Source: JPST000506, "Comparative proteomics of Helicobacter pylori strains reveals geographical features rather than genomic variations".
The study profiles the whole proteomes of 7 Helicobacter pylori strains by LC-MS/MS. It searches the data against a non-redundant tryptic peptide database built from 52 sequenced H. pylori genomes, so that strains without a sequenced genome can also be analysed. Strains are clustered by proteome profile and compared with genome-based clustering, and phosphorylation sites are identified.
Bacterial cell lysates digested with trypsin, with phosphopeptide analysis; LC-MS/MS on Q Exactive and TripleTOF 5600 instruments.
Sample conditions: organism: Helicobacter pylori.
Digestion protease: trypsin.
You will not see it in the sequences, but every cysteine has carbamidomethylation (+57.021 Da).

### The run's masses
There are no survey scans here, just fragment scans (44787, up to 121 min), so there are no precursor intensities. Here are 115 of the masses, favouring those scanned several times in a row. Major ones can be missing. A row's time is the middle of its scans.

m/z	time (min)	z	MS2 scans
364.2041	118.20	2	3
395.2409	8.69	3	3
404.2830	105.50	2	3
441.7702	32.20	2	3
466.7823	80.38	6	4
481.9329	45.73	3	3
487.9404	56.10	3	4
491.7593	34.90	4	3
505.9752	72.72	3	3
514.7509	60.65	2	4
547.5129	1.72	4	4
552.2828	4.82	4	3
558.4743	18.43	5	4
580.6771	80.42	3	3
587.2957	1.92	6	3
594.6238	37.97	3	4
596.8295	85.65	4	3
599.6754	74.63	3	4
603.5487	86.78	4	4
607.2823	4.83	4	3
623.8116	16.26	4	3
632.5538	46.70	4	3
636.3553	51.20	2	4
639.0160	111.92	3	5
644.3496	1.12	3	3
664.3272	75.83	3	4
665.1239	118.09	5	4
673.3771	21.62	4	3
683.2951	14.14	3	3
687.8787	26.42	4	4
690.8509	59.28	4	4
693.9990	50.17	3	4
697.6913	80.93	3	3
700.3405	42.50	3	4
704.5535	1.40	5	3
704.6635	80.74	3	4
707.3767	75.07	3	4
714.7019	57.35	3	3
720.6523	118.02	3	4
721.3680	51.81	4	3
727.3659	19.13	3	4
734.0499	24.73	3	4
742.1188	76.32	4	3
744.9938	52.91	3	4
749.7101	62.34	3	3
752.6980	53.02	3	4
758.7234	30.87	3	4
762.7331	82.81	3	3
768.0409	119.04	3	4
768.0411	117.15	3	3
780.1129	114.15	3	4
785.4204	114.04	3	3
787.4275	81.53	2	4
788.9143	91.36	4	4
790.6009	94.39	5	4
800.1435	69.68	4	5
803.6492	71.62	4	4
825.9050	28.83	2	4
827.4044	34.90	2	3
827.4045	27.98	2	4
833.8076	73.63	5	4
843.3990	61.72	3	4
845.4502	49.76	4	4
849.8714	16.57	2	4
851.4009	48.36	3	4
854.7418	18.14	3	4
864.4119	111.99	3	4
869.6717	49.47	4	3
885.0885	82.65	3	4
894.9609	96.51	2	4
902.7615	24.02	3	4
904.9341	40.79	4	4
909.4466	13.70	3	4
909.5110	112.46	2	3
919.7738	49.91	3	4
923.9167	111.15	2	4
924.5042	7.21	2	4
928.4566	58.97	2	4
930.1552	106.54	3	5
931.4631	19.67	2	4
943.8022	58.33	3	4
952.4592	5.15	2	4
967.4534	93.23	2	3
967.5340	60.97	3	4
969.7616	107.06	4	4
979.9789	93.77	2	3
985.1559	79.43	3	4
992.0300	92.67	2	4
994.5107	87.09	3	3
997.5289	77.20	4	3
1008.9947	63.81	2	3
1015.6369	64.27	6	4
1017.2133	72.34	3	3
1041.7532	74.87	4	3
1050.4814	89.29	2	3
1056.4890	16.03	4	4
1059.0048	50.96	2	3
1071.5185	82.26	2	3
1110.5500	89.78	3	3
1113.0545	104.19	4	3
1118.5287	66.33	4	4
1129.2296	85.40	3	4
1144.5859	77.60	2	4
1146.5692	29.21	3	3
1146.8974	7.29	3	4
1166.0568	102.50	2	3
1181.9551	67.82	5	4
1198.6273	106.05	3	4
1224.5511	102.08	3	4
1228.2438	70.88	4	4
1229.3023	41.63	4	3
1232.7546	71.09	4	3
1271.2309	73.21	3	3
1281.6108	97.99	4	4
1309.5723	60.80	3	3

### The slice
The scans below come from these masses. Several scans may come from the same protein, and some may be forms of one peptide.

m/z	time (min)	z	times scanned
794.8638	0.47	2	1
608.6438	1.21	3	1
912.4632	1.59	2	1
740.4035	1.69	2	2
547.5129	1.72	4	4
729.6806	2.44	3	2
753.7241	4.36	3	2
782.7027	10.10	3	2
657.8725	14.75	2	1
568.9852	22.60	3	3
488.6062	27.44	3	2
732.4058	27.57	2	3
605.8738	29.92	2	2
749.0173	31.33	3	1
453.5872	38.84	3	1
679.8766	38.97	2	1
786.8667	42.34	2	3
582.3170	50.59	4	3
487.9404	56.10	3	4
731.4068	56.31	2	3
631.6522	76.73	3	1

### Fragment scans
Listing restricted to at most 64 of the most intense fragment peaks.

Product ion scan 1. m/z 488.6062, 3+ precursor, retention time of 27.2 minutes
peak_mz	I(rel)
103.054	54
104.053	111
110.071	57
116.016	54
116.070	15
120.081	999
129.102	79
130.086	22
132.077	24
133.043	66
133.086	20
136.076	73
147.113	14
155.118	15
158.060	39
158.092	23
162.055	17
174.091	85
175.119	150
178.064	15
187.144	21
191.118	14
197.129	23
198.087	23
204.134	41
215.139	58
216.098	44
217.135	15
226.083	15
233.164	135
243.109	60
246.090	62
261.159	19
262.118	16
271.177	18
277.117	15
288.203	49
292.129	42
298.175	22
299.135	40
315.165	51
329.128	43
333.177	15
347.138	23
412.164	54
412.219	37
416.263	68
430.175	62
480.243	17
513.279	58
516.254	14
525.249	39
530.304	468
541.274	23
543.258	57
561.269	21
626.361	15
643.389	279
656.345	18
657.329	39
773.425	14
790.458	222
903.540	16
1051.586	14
First choice: MNTTLIFINQIR - very high, 99%
Protein: Protein RecA (recA, P42445)
Peak assignments:
175.119: y1
288.203: y2
416.263: y3
530.304: y4
643.389: y5
790.458: y6
903.540: y7
246.090: b2
347.138: b3
561.269: b5
158.092: y1-17
271.177: y2-17
513.279: y4-17
626.361: y5-17
773.425: y6-17
329.128: b3-18
430.175: b4-18
543.258: b5-18
656.345: b6-18
657.329: b6-17
187.144: internal-TL-28
197.129: internal-TL-18
198.087: internal-NT-18
215.139: internal-TL
216.098: internal-NT
233.164: internal-IF-28
243.109: internal-NQ
261.159: internal-IF
104.053: immonium M
120.081: immonium F

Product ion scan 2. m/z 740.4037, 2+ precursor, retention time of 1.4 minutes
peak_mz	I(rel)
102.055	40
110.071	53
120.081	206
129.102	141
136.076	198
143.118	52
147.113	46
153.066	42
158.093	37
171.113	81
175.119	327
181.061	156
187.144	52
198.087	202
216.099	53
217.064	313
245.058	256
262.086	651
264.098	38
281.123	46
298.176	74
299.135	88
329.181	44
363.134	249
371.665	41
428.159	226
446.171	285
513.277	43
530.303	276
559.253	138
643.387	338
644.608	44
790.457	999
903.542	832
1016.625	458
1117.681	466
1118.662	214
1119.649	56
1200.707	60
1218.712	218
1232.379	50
Against scan 1, this peptide measures about 16.00 Da heavier. Recurring here: that scan's y1, y4, y5, y6 and y7. Moved by the same mass: that scan's b2 to 262.086, b3 to 363.134.
First choice: M[+15.9949]NTTLIFINQIR - very high, 99%
Protein: Protein RecA (recA, P42445)
Peak assignments:
175.119: y1
530.303: y4
643.387: y5
790.457: y6
903.542: y7
1016.625: y8
1117.681: y9
1218.712: y10
262.086: b2
363.134: b3
158.093: y1-17
513.277: y4-17
1200.707: y10-18
198.087: b2-64
245.058: b2-17
299.135: b3-64
446.171: b4-18
559.253: b5-18
216.099: internal-NT
120.081: immonium F

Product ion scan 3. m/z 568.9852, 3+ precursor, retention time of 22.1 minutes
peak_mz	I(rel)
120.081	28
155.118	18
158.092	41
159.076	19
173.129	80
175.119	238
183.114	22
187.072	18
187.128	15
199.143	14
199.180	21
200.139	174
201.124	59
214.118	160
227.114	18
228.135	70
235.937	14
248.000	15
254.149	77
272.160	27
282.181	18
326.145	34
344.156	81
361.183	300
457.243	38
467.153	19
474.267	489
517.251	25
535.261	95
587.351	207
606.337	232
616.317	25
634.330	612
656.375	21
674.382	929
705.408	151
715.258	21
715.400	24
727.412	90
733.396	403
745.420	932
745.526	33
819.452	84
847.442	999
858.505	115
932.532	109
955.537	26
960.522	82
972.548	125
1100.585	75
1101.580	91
First choice: SRFGSVVNIASIIGER - very high, 99%
Protein: 3-oxoacyl-[acyl-carrier-protein] reductase (A0A2Z2P3V0)
Peak assignments:
175.119: y1
361.183: y3
474.267: y4
587.351: y5
674.382: y6
745.420: y7
858.505: y8
972.548: y9
535.261: b5
634.330: b6
733.396: b7
847.442: b8
960.522: b9
158.092: y1-17
344.156: y3-17
457.243: y4-17
656.375: y6-18
727.412: y7-18
227.114: b2-17
517.251: b5-18
616.317: b6-18
1100.585: b11-18
606.337: a6
705.408: a7
819.452: a8
932.532: a9
159.076: internal-AS
173.129: internal-SI-28
183.114: internal-SI-18
187.072: internal-GE
199.143: internal-VV
200.139: internal-NI-28
201.124: internal-SI
214.118: internal-VN
228.135: internal-NI
254.149: internal-IAS-18
272.160: internal-IAS
120.081: immonium F
1101.580: b11-18 isotope

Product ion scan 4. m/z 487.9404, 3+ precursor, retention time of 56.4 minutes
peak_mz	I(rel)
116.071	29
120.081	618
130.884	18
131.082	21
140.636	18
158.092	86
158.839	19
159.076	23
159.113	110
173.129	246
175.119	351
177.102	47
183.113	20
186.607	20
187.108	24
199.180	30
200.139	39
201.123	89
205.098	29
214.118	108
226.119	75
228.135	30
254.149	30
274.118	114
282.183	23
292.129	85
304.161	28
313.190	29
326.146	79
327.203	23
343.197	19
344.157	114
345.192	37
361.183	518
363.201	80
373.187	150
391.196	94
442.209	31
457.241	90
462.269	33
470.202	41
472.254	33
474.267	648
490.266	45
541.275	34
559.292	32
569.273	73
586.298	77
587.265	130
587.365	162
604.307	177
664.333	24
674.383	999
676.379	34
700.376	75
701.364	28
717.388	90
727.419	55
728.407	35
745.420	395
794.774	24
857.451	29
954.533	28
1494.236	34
Compared with scan 3, the neutral mass is about 243.13 Da lighter. Recurring here: that scan's y1, y3, y4, y6 and y7. Shifted by that mass: that scan's b5 to 292.129 (b3 here), b6 to 391.196 (b4 here), b7 to 490.266 (b5 here), b8 to 604.307 (b6 here), b9 to 717.388 (b7 here).
First choice: FGSVVNIASIIGER - very high, 99%
Protein: 3-oxoacyl-[acyl-carrier-protein] reductase (A0A2Z2P3V0)
Peak assignments:
175.119: y1
304.161: y2
361.183: y3
474.267: y4
674.383: y6
745.420: y7
205.098: b2
292.129: b3
391.196: b4
490.266: b5
604.307: b6
717.388: b7
158.092: y1-17
344.157: y3-17
457.241: y4-17
954.533: y9-18
274.118: b3-18
373.187: b4-18
472.254: b5-18
586.298: b6-18
857.451: b9-18
177.102: a2
363.201: a4
462.269: a5
131.082: internal-AS-28
159.076: internal-AS
159.113: internal-SV-28
173.129: internal-SI-28
183.113: internal-SI-18
187.108: internal-SV
200.139: internal-NI-28
201.123: internal-SI
214.118: internal-VN
228.135: internal-NI
313.190: internal-VVN
327.203: internal-VNI
343.197: internal-GSVV
120.081: immonium F

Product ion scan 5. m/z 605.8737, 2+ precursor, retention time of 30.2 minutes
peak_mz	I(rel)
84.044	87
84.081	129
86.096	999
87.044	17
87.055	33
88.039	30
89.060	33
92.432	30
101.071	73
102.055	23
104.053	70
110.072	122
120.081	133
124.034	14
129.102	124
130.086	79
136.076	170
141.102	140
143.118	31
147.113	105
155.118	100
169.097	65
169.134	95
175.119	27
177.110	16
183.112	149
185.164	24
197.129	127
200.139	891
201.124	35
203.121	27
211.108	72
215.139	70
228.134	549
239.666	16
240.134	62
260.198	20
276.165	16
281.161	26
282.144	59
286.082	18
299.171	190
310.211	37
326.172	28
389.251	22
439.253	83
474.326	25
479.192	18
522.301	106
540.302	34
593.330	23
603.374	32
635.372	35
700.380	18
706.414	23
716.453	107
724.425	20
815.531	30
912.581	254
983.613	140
First choice: NIAPVIETILK - very high, 99%
Protein: Heme chaperone HemW (CV728_01225, A0A518YDU6)
Peak assignments:
147.113: y1
260.198: y2
474.326: y4
603.374: y5
716.453: y6
815.531: y7
912.581: y8
983.613: y9
228.134: b2
299.171: b3
129.102: y1-18
130.086: y1-17
211.108: b2-17
281.161: b3-18
282.144: b3-17
87.055: a1
200.139: a2
141.102: internal-AP-28
169.097: internal-AP
169.134: internal-PV-28
197.129: internal-PV
215.139: internal-TI
310.211: internal-PVI
439.253: internal-PVIE
540.302: internal-PVIET
84.044: immonium E-18
84.081: immonium K-17
86.096: immonium L/I
102.055: immonium E

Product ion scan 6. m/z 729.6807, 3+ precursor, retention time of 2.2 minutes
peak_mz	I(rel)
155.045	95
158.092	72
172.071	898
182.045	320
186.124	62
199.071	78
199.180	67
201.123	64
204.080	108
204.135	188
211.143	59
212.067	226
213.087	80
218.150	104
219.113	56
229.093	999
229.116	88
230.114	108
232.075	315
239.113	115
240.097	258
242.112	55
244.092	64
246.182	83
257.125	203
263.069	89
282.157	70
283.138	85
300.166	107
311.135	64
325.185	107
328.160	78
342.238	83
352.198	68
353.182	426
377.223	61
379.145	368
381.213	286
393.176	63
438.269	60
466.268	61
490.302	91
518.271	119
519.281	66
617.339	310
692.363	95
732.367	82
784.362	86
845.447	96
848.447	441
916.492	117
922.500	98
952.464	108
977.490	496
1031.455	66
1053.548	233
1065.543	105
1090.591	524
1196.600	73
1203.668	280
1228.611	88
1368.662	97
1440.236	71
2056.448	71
First choice: NGGVCAFIDAEHALDVHYAK - very high, 99%
Protein: Protein RecA (recA, P42445)
Peak assignments:
218.150: y2
381.213: y3
518.271: y4
617.339: y5
732.367: y6
845.447: y7
916.492: y8
1053.548: y9
1368.662: y12
172.071: b2
229.093: b3
328.160: b4
201.123: y2-17
155.045: b2-17
212.067: b3-17
311.135: b4-17
300.166: a4
379.145: internal-CAF
519.281: y4 isotope

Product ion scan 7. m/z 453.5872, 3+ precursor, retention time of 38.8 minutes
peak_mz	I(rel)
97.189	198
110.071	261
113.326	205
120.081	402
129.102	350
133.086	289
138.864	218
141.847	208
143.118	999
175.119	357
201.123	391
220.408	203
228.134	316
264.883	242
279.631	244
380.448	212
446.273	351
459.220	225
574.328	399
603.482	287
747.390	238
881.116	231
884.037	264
First choice: INVDMIVQTIGR - high, 90%
Protein: Aspartokinase (lysC, O25827)
Peak assignments:
175.119: y1
446.273: y4
574.328: y5
228.134: b2
459.220: internal-VDMI

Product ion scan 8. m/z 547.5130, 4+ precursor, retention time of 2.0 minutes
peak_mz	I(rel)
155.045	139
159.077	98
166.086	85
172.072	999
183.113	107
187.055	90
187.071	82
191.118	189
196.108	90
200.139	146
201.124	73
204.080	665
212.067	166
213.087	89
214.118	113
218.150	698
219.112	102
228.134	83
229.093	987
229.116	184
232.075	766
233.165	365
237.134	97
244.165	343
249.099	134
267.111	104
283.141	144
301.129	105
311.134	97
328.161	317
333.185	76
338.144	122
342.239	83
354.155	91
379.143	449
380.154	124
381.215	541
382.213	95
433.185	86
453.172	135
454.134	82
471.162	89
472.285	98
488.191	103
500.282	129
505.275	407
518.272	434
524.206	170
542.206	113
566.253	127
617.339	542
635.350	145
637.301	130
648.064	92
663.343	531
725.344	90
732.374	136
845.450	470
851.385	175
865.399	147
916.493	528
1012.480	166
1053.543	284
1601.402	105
The same neutral mass as scan 6, at another charge and at about the same time. Shared peaks include that scan's y2, y3, y4, y5, y6, y7, y8 and y9.
First choice: NGGVCAFIDAEHALDVHYAK - very high, 99%
Protein: Protein RecA (recA, P42445)
Peak assignments:
218.150: y2
381.215: y3
518.272: y4
617.339: y5
732.374: y6
845.450: y7
916.493: y8
1053.543: y9
172.072: b2
229.093: b3
328.161: b4
488.191: b5
200.139: y2-18
201.124: y2-17
155.045: b2-17
212.067: b3-17
311.134: b4-17
471.162: b5-17
542.206: b6-17
159.077: internal-DA-28
187.071: internal-DA
191.118: internal-AF-28
204.080: internal-CA-28
214.118: internal-GGV
219.112: internal-AF
229.116: internal-ID
232.075: internal-CA
237.134: internal-VH
249.099: internal-EH-18
267.111: internal-EH
301.129: internal-HY
338.144: internal-AEH
379.143: internal-CAF
453.172: internal-DAEH
380.154: internal-CAF isotope
382.213: y3 isotope

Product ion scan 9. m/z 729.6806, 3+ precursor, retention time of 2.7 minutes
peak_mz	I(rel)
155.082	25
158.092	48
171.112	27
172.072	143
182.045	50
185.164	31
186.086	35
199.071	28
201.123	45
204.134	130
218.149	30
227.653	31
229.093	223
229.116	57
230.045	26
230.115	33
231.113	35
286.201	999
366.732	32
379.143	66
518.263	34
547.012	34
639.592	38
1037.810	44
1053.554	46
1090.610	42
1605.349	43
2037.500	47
The same precursor as scan 6. Recurring here: scan 6's b2, b3, y2 and y9.
First choice: NGGVCAFIDAEHALDVHYAK - high, 90%
Protein: Protein RecA (recA, P42445)
Peak assignments:
218.149: y2
1053.554: y9
172.072: b2
229.093: b3
201.123: y2-17
379.143: internal-CAF

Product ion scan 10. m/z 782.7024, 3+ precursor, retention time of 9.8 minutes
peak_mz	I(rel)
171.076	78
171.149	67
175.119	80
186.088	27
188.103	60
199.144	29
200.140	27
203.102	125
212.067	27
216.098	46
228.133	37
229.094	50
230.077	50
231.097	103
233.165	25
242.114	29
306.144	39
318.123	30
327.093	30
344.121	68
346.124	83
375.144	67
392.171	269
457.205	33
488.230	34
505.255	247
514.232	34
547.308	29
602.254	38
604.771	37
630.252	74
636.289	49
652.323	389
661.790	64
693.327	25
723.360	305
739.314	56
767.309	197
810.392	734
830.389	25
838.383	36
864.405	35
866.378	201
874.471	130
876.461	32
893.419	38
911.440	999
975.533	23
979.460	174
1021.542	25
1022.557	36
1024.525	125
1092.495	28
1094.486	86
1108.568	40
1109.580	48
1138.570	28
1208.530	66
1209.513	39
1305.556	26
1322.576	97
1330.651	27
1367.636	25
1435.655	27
First choice: TEDFHHVIDNNLTSAFIGCR - very high, 99%
Protein: 3-oxoacyl-[acyl-carrier-protein] reductase (A0A2Z2P3V0)
Peak assignments:
175.119: y1
392.171: y3
505.255: y4
652.323: y5
723.360: y6
810.392: y7
911.440: y8
1024.525: y9
1138.570: y10
1367.636: y12
231.097: b2
346.124: b3
630.252: b5
767.309: b6
866.378: b7
979.460: b8
1094.486: b9
1208.530: b10
604.771: b10(2+)
1322.576: b11
661.790: b11(2+)
1435.655: b12
375.144: y3-17
488.230: y4-17
1305.556: b11-17
203.102: a2
602.254: a5
739.314: a6
838.383: a7
200.140: internal-NL-28
228.133: internal-NL
229.094: internal-NN
230.077: internal-DN
306.144: internal-SAF
344.121: internal-DNN
457.205: internal-IDNN

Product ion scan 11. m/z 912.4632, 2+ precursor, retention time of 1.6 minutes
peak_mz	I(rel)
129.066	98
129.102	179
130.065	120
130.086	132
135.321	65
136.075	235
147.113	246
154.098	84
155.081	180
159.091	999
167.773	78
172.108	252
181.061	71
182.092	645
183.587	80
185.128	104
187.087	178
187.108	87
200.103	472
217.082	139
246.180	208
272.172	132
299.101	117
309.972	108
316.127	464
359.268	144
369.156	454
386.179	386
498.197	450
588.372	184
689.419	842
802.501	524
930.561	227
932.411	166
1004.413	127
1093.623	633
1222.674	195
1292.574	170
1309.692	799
First choice: QAWESEYQITTQLVK - very high, 99%
Protein: Competence protein (BIZ48_02055, A0A1Q9JAE6)
Peak assignments:
147.113: y1
246.180: y2
359.268: y3
588.372: y5
689.419: y6
802.501: y7
930.561: y8
1093.623: y9
1222.674: y10
1309.692: y11
200.103: b2
386.179: b3
129.102: y1-18
130.086: y1-17
182.092: b2-18
369.156: b3-17
498.197: b4-17
1004.413: b8-18
172.108: a2
217.082: internal-ES
316.127: internal-WE
136.075: immonium Y
159.091: immonium W

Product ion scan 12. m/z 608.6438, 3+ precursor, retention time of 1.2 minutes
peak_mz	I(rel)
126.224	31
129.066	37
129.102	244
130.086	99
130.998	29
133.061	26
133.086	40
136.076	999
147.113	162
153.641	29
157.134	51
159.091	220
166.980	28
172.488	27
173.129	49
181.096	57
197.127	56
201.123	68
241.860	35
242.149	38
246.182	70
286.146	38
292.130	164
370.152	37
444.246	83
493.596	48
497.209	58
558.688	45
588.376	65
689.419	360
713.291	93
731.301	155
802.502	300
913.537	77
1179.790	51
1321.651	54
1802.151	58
The same neutral mass as scan 11, in a different charge state and at about the same time. The peaks in common include that scan's y1, y2, y5, y6 and y7.
First choice: QAWESEYQITTQLVK - high, 90%
Protein: Competence protein (BIZ48_02055, A0A1Q9JAE6)
Peak assignments:
147.113: y1
246.182: y2
588.376: y5
689.419: y6
802.502: y7
731.301: b6
129.102: y1-18
130.086: y1-17
913.537: y8-17
497.209: b4-18
713.291: b6-18
242.149: internal-QI
292.130: internal-YQ
444.246: internal-QITT
136.076: immonium Y
159.091: immonium W

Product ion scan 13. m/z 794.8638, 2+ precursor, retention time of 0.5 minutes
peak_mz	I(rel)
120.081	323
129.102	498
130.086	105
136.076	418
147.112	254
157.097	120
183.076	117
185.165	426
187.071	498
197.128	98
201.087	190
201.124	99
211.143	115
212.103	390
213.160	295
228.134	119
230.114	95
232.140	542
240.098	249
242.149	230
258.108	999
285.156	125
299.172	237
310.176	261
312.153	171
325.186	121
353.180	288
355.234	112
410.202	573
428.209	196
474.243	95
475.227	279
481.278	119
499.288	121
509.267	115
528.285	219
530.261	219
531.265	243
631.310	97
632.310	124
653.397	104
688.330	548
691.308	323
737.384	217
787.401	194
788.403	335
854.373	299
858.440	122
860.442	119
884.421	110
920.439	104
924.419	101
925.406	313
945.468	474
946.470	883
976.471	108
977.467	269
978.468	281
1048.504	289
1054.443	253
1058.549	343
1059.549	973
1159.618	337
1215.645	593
First choice: EAEFDIM[+15.9949]FGEGISK - high, 90%
Protein: Protein RecA (recA, P42445)
Peak assignments:
147.112: y1
737.384: y7
884.421: y8
201.087: b2
129.102: y1-18
130.086: y1-17
183.076: b2-18
120.081: immonium F

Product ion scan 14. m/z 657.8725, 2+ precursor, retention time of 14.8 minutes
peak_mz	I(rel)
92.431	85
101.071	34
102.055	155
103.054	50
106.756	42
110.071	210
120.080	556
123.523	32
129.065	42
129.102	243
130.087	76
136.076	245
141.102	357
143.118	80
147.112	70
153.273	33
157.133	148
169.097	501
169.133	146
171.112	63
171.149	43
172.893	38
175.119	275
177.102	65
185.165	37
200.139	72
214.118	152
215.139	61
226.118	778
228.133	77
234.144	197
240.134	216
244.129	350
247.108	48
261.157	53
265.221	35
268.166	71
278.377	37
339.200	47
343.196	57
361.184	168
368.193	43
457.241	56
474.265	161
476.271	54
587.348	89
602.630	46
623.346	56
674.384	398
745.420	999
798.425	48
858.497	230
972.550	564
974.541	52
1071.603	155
Compared with scan 4, the neutral mass is about 147.07 Da lighter. Shared peaks include scan 4's y1, y3, y4, y6 and y7. Shifted by that mass: scan 4's b4 to 244.129 (b3 here), b5 to 343.196 (b4 here), b6 to 457.241 (b5 here).
First choice: GSVVNIASIIGER - very high, 99%
Protein: 3-oxoacyl-[acyl-carrier-protein] reductase (A0A2Z2P3V0)
Peak assignments:
175.119: y1
361.184: y3
474.265: y4
587.348: y5
674.384: y6
745.420: y7
858.497: y8
972.550: y9
1071.603: y10
244.129: b3
343.196: b4
457.241: b5
226.118: b3-18
623.346: b7-18
143.118: internal-IG-28
171.112: internal-IG
200.139: internal-NI-28
214.118: internal-VN
228.133: internal-NI
102.055: immonium E

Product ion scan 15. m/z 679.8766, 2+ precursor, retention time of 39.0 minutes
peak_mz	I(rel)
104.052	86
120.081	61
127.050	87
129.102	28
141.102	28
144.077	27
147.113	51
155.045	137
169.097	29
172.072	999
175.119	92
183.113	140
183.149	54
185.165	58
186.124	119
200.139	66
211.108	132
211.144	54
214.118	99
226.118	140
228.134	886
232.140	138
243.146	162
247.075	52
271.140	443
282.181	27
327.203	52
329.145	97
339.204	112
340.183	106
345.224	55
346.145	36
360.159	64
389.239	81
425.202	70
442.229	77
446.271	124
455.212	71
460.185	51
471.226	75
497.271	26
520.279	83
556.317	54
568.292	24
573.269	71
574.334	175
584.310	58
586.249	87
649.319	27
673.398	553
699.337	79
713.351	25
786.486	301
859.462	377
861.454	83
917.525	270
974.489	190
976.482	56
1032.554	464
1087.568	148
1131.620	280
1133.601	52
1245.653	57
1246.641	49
Same neutral mass as scan 7, in a different charge state and at about the same time. Shared peaks include scan 7's b2, y1, y4 and y5.
First choice: INVDMIVQTIGR - very high, 99%
Protein: Aspartokinase (lysC, O25827)
Peak assignments:
175.119: y1
232.140: y2
345.224: y3
446.271: y4
574.334: y5
673.398: y6
786.486: y7
917.525: y8
1032.554: y9
1131.620: y10
1245.653: y11
228.134: b2
327.203: b3
442.229: b4
573.269: b5
556.317: y5-18
211.108: b2-17
425.202: b4-17
200.139: a2
186.124: internal-NV-28
214.118: internal-NV
247.075: internal-DM
329.145: internal-NVD
346.145: internal-VDM
360.159: internal-DMI
460.185: internal-NVDM
104.052: immonium M
1246.641: y11 isotope
Another precursor seems to contribute: GNVIDPLEMIEK, 2+, precursor 679.36. Ions: y1 147.113, b2 172.072, b3 271.140, y3 389.239, y4 520.279, y5 649.319, y7 859.462, y8 974.489, y9 1087.568

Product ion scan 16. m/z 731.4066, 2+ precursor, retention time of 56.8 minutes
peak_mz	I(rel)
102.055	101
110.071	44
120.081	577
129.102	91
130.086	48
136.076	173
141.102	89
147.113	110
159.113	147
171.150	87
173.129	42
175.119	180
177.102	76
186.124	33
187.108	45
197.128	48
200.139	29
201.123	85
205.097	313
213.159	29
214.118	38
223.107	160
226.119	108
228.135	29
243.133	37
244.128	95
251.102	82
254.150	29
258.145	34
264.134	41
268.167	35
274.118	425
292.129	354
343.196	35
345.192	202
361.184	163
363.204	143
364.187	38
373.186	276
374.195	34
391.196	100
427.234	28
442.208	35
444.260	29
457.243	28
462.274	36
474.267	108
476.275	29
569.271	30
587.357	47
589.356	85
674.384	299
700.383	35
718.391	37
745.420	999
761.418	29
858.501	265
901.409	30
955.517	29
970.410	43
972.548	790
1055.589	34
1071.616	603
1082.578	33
The same neutral mass as scan 4, in a different charge state and at about the same time. Shared peaks include scan 4's b2, b3, b4, y1, y3, y4, y6 and y7.
First choice: FGSVVNIASIIGER - very high, 99%
Protein: 3-oxoacyl-[acyl-carrier-protein] reductase (A0A2Z2P3V0)
Peak assignments:
175.119: y1
361.184: y3
474.267: y4
587.357: y5
674.384: y6
745.420: y7
858.501: y8
972.548: y9
1071.616: y10
205.097: b2
292.129: b3
391.196: b4
457.243: y4-17
955.517: y9-17
274.118: b3-18
373.186: b4-18
177.102: a2
264.134: a3
363.204: a4
159.113: internal-SV-28
173.129: internal-SI-28
186.124: internal-VN-28
187.108: internal-SV
200.139: internal-NI-28
201.123: internal-SI
214.118: internal-VN
226.119: internal-GSV-18
228.135: internal-NI
244.128: internal-GSV
343.196: internal-GSVV
102.055: immonium E
120.081: immonium F
374.195: b4-18 isotope

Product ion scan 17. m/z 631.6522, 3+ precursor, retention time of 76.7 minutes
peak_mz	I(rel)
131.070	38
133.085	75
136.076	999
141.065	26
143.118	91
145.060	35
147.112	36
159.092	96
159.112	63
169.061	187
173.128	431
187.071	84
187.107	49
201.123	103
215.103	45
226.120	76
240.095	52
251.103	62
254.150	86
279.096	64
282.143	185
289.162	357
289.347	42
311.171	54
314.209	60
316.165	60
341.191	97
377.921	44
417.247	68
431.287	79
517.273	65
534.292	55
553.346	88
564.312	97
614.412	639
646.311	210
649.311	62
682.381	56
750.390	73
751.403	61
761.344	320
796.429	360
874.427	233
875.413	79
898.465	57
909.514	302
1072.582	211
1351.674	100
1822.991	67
First choice: none found

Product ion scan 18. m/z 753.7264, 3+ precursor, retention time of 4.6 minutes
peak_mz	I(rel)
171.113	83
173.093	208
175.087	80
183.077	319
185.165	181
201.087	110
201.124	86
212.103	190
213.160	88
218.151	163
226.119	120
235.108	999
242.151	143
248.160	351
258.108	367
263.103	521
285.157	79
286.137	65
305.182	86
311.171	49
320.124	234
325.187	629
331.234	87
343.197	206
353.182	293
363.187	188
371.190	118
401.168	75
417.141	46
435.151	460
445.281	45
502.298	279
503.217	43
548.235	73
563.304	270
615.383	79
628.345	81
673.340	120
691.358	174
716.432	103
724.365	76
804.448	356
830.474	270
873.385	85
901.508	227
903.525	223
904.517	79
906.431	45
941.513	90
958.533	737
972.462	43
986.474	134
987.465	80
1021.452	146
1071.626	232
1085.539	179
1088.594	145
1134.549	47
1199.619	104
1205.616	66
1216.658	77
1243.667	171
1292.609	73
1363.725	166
First choice: EAGILTSSHFQNAVIQSIDTK - very high, 99%
Protein: Aspartokinase (lysC, O25827)
Peak assignments:
248.160: y2
363.187: y3
563.304: y5
691.358: y6
804.448: y7
903.525: y8
1088.594: y10
1216.658: y11
1363.725: y12
201.087: b2
258.108: b3
371.190: b4
1199.619: y11-17
183.077: b2-18
353.182: b4-18
173.093: a2
343.197: a4
242.151: internal-AGI
285.157: internal-NAV
904.517: y8 isotope

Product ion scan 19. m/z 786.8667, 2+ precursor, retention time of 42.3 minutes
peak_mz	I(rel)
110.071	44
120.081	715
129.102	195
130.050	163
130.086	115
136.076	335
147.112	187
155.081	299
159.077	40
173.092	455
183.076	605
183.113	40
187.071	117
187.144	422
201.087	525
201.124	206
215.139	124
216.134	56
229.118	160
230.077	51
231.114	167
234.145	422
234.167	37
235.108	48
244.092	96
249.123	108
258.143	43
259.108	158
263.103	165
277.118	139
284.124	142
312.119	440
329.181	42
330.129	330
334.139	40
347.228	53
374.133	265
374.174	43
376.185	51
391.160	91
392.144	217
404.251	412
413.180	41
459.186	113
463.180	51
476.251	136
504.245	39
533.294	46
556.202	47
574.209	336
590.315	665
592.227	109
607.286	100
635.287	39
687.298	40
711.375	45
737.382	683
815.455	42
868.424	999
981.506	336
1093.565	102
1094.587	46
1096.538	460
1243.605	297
Against scan 13, this peptide measures about 15.99 Da lighter. Recurring here: scan 13's b2, y1 and y7. Shifted by that mass: scan 13's y8 to 868.424.
First choice: EAEFDIMFGEGISK - very high, 99%
Protein: Protein RecA (recA, P42445)
Peak assignments:
147.112: y1
234.145: y2
347.228: y3
404.251: y4
533.294: y5
590.315: y6
737.382: y7
868.424: y8
981.506: y9
1096.538: y10
1243.605: y11
201.087: b2
330.129: b3
592.227: b5
129.102: y1-18
130.086: y1-17
216.134: y2-18
183.076: b2-18
312.119: b3-18
459.186: b4-18
574.209: b5-18
687.298: b6-18
173.092: a2
159.077: internal-GE-28
183.113: internal-IS-18
187.071: internal-GE
201.124: internal-IS
229.118: internal-DI
235.108: internal-FD-28
244.092: internal-GEG
249.123: internal-EF-28
258.143: internal-GIS
259.108: internal-EF-18
263.103: internal-FD
277.118: internal-EF
334.139: internal-FGE
374.133: internal-EFD-18
376.185: internal-FDI
391.160: internal-FGEG
392.144: internal-EFD
463.180: internal-AEFD
120.081: immonium F

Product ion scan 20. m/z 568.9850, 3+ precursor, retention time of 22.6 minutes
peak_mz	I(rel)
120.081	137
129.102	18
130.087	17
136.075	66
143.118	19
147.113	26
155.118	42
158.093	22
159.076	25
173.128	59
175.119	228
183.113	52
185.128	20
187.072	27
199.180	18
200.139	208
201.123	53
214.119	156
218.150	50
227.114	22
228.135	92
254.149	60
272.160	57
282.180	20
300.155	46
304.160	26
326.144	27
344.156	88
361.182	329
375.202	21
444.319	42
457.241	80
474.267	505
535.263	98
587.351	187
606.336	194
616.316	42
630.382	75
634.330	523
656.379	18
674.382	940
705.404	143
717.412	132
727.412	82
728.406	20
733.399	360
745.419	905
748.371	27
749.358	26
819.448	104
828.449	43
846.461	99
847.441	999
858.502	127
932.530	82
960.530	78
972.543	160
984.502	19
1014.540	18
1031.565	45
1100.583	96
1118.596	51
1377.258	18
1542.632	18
The same precursor as scan 3. Recurring here: that scan's y1, y3, y4, y5, y6, y7, y8 and y9.
First choice: SRFGSVVNIASIIGER - very high, 99%
Protein: 3-oxoacyl-[acyl-carrier-protein] reductase (A0A2Z2P3V0)
Peak assignments:
175.119: y1
304.160: y2
361.182: y3
474.267: y4
587.351: y5
674.382: y6
745.419: y7
858.502: y8
972.543: y9
535.263: b5
634.330: b6
733.399: b7
847.441: b8
960.530: b9
1031.565: b10
1118.596: b11
158.093: y1-17
344.156: y3-17
457.241: y4-17
727.412: y7-18
227.114: b2-17
616.316: b6-18
1014.540: b10-17
1100.583: b11-18
606.336: a6
705.404: a7
819.448: a8
932.530: a9
159.076: internal-AS
173.128: internal-SI-28
183.113: internal-SI-18
185.128: internal-IA
187.072: internal-GE
200.139: internal-NI-28
201.123: internal-SI
214.119: internal-VN
228.135: internal-NI
254.149: internal-IAS-18
272.160: internal-IAS
300.155: internal-IGE
120.081: immonium F
728.406: y7-18 isotope

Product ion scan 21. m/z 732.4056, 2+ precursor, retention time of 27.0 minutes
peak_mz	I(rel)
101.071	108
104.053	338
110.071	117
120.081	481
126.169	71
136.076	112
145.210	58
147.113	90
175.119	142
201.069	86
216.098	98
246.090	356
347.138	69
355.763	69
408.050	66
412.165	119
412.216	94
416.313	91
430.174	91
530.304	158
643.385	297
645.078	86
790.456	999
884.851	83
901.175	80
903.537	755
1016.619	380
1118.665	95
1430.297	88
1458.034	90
The same neutral mass as scan 1, at another charge and at about the same time. The peaks in common include that scan's b2, b3, y1, y4, y5, y6 and y7.
First choice: MNTTLIFINQIR - very high, 99%
Protein: Protein RecA (recA, P42445)
Peak assignments:
175.119: y1
530.304: y4
643.385: y5
790.456: y6
903.537: y7
1016.619: y8
246.090: b2
347.138: b3
430.174: b4-18
216.098: internal-NT
101.071: immonium Q
104.053: immonium M
120.081: immonium F

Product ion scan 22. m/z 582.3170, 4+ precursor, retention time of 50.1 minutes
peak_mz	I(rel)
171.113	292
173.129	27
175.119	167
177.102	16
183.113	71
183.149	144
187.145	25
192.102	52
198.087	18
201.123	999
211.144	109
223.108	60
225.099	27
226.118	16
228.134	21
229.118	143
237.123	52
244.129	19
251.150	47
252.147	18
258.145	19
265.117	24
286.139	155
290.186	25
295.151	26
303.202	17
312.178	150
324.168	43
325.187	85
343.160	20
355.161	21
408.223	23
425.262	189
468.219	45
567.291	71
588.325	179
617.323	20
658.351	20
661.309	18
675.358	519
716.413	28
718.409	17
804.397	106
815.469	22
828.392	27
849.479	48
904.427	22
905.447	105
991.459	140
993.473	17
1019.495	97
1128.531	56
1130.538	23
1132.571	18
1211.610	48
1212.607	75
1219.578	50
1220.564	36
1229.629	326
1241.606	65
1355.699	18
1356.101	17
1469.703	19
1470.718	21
First choice: unassigned

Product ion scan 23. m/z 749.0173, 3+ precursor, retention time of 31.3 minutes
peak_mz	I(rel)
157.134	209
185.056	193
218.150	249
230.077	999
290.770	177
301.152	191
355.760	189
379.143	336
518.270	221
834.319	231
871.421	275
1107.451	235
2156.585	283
First choice: NDGVCAFIDAEHALDVHYAK - low, 60%
Protein: a variant or close relative of Protein RecA (recA, P42445), if the peptide is right
Peak assignments:
218.150: y2
518.270: y4
230.077: b2
379.143: internal-CAF

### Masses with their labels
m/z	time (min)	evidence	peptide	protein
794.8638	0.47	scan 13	EAEFDIM[+15.9949]FGEGISK	recA
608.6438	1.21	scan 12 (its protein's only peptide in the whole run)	QAWESEYQITTQLVK	Competence protein (A0A1Q9JAE6) (rests on one peptide)
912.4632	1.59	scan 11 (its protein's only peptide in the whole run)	QAWESEYQITTQLVK	Competence protein (A0A1Q9JAE6) (rests on one peptide)
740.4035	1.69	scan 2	M[+15.9949]NTTLIFINQIR	recA
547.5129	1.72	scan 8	NGGVCAFIDAEHALDVHYAK	recA
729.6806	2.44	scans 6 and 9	NGGVCAFIDAEHALDVHYAK	recA
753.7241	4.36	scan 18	EAGILTSSHFQNAVIQSIDTK	lysC
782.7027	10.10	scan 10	TEDFHHVIDNNLTSAFIGCR	3-oxoacyl-[acyl-carrier-protein] reductase (A0A2Z2P3V0)
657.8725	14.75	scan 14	GSVVNIASIIGER	3-oxoacyl-[acyl-carrier-protein] reductase (A0A2Z2P3V0)
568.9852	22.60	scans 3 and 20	SRFGSVVNIASIIGER	3-oxoacyl-[acyl-carrier-protein] reductase (A0A2Z2P3V0)
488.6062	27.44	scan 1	MNTTLIFINQIR	recA
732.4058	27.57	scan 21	MNTTLIFINQIR	recA
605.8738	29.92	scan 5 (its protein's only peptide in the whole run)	NIAPVIETILK	Heme chaperone HemW (A0A518YDU6) (rests on one peptide)
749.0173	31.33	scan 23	NDGVCAFIDAEHALDVHYAK (uncertain)	a variant or close relative of recA, if the peptide is right
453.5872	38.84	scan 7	INVDMIVQTIGR	lysC
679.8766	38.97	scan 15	INVDMIVQTIGR	lysC
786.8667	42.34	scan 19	EAEFDIMFGEGISK	recA
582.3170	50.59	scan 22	no label	-
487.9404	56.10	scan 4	FGSVVNIASIIGER	3-oxoacyl-[acyl-carrier-protein] reductase (A0A2Z2P3V0)
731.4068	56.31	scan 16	FGSVVNIASIIGER	3-oxoacyl-[acyl-carrier-protein] reductase (A0A2Z2P3V0)
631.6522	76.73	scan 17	no label	-

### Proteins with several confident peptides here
- Scans 1, 2, 6, 8, 9, 13, 19 and 21: 3 peptides of Protein RecA (recA, P42445). These scans cover residues 87-106, 186-197 and 259-272 of its 347 residues. Scan 23 may belong here too.
- Scans 3, 4, 10, 14, 16 and 20: 4 peptides of 3-oxoacyl-[acyl-carrier-protein] reductase (A0A2Z2P3V0). These scans cover residues 104-123 and 132-147 of its 247 residues.
- Scans 7, 15 and 18: 2 peptides of Aspartokinase (lysC, O25827). These scans cover residues 98-118 and 291-302 of its 405 residues.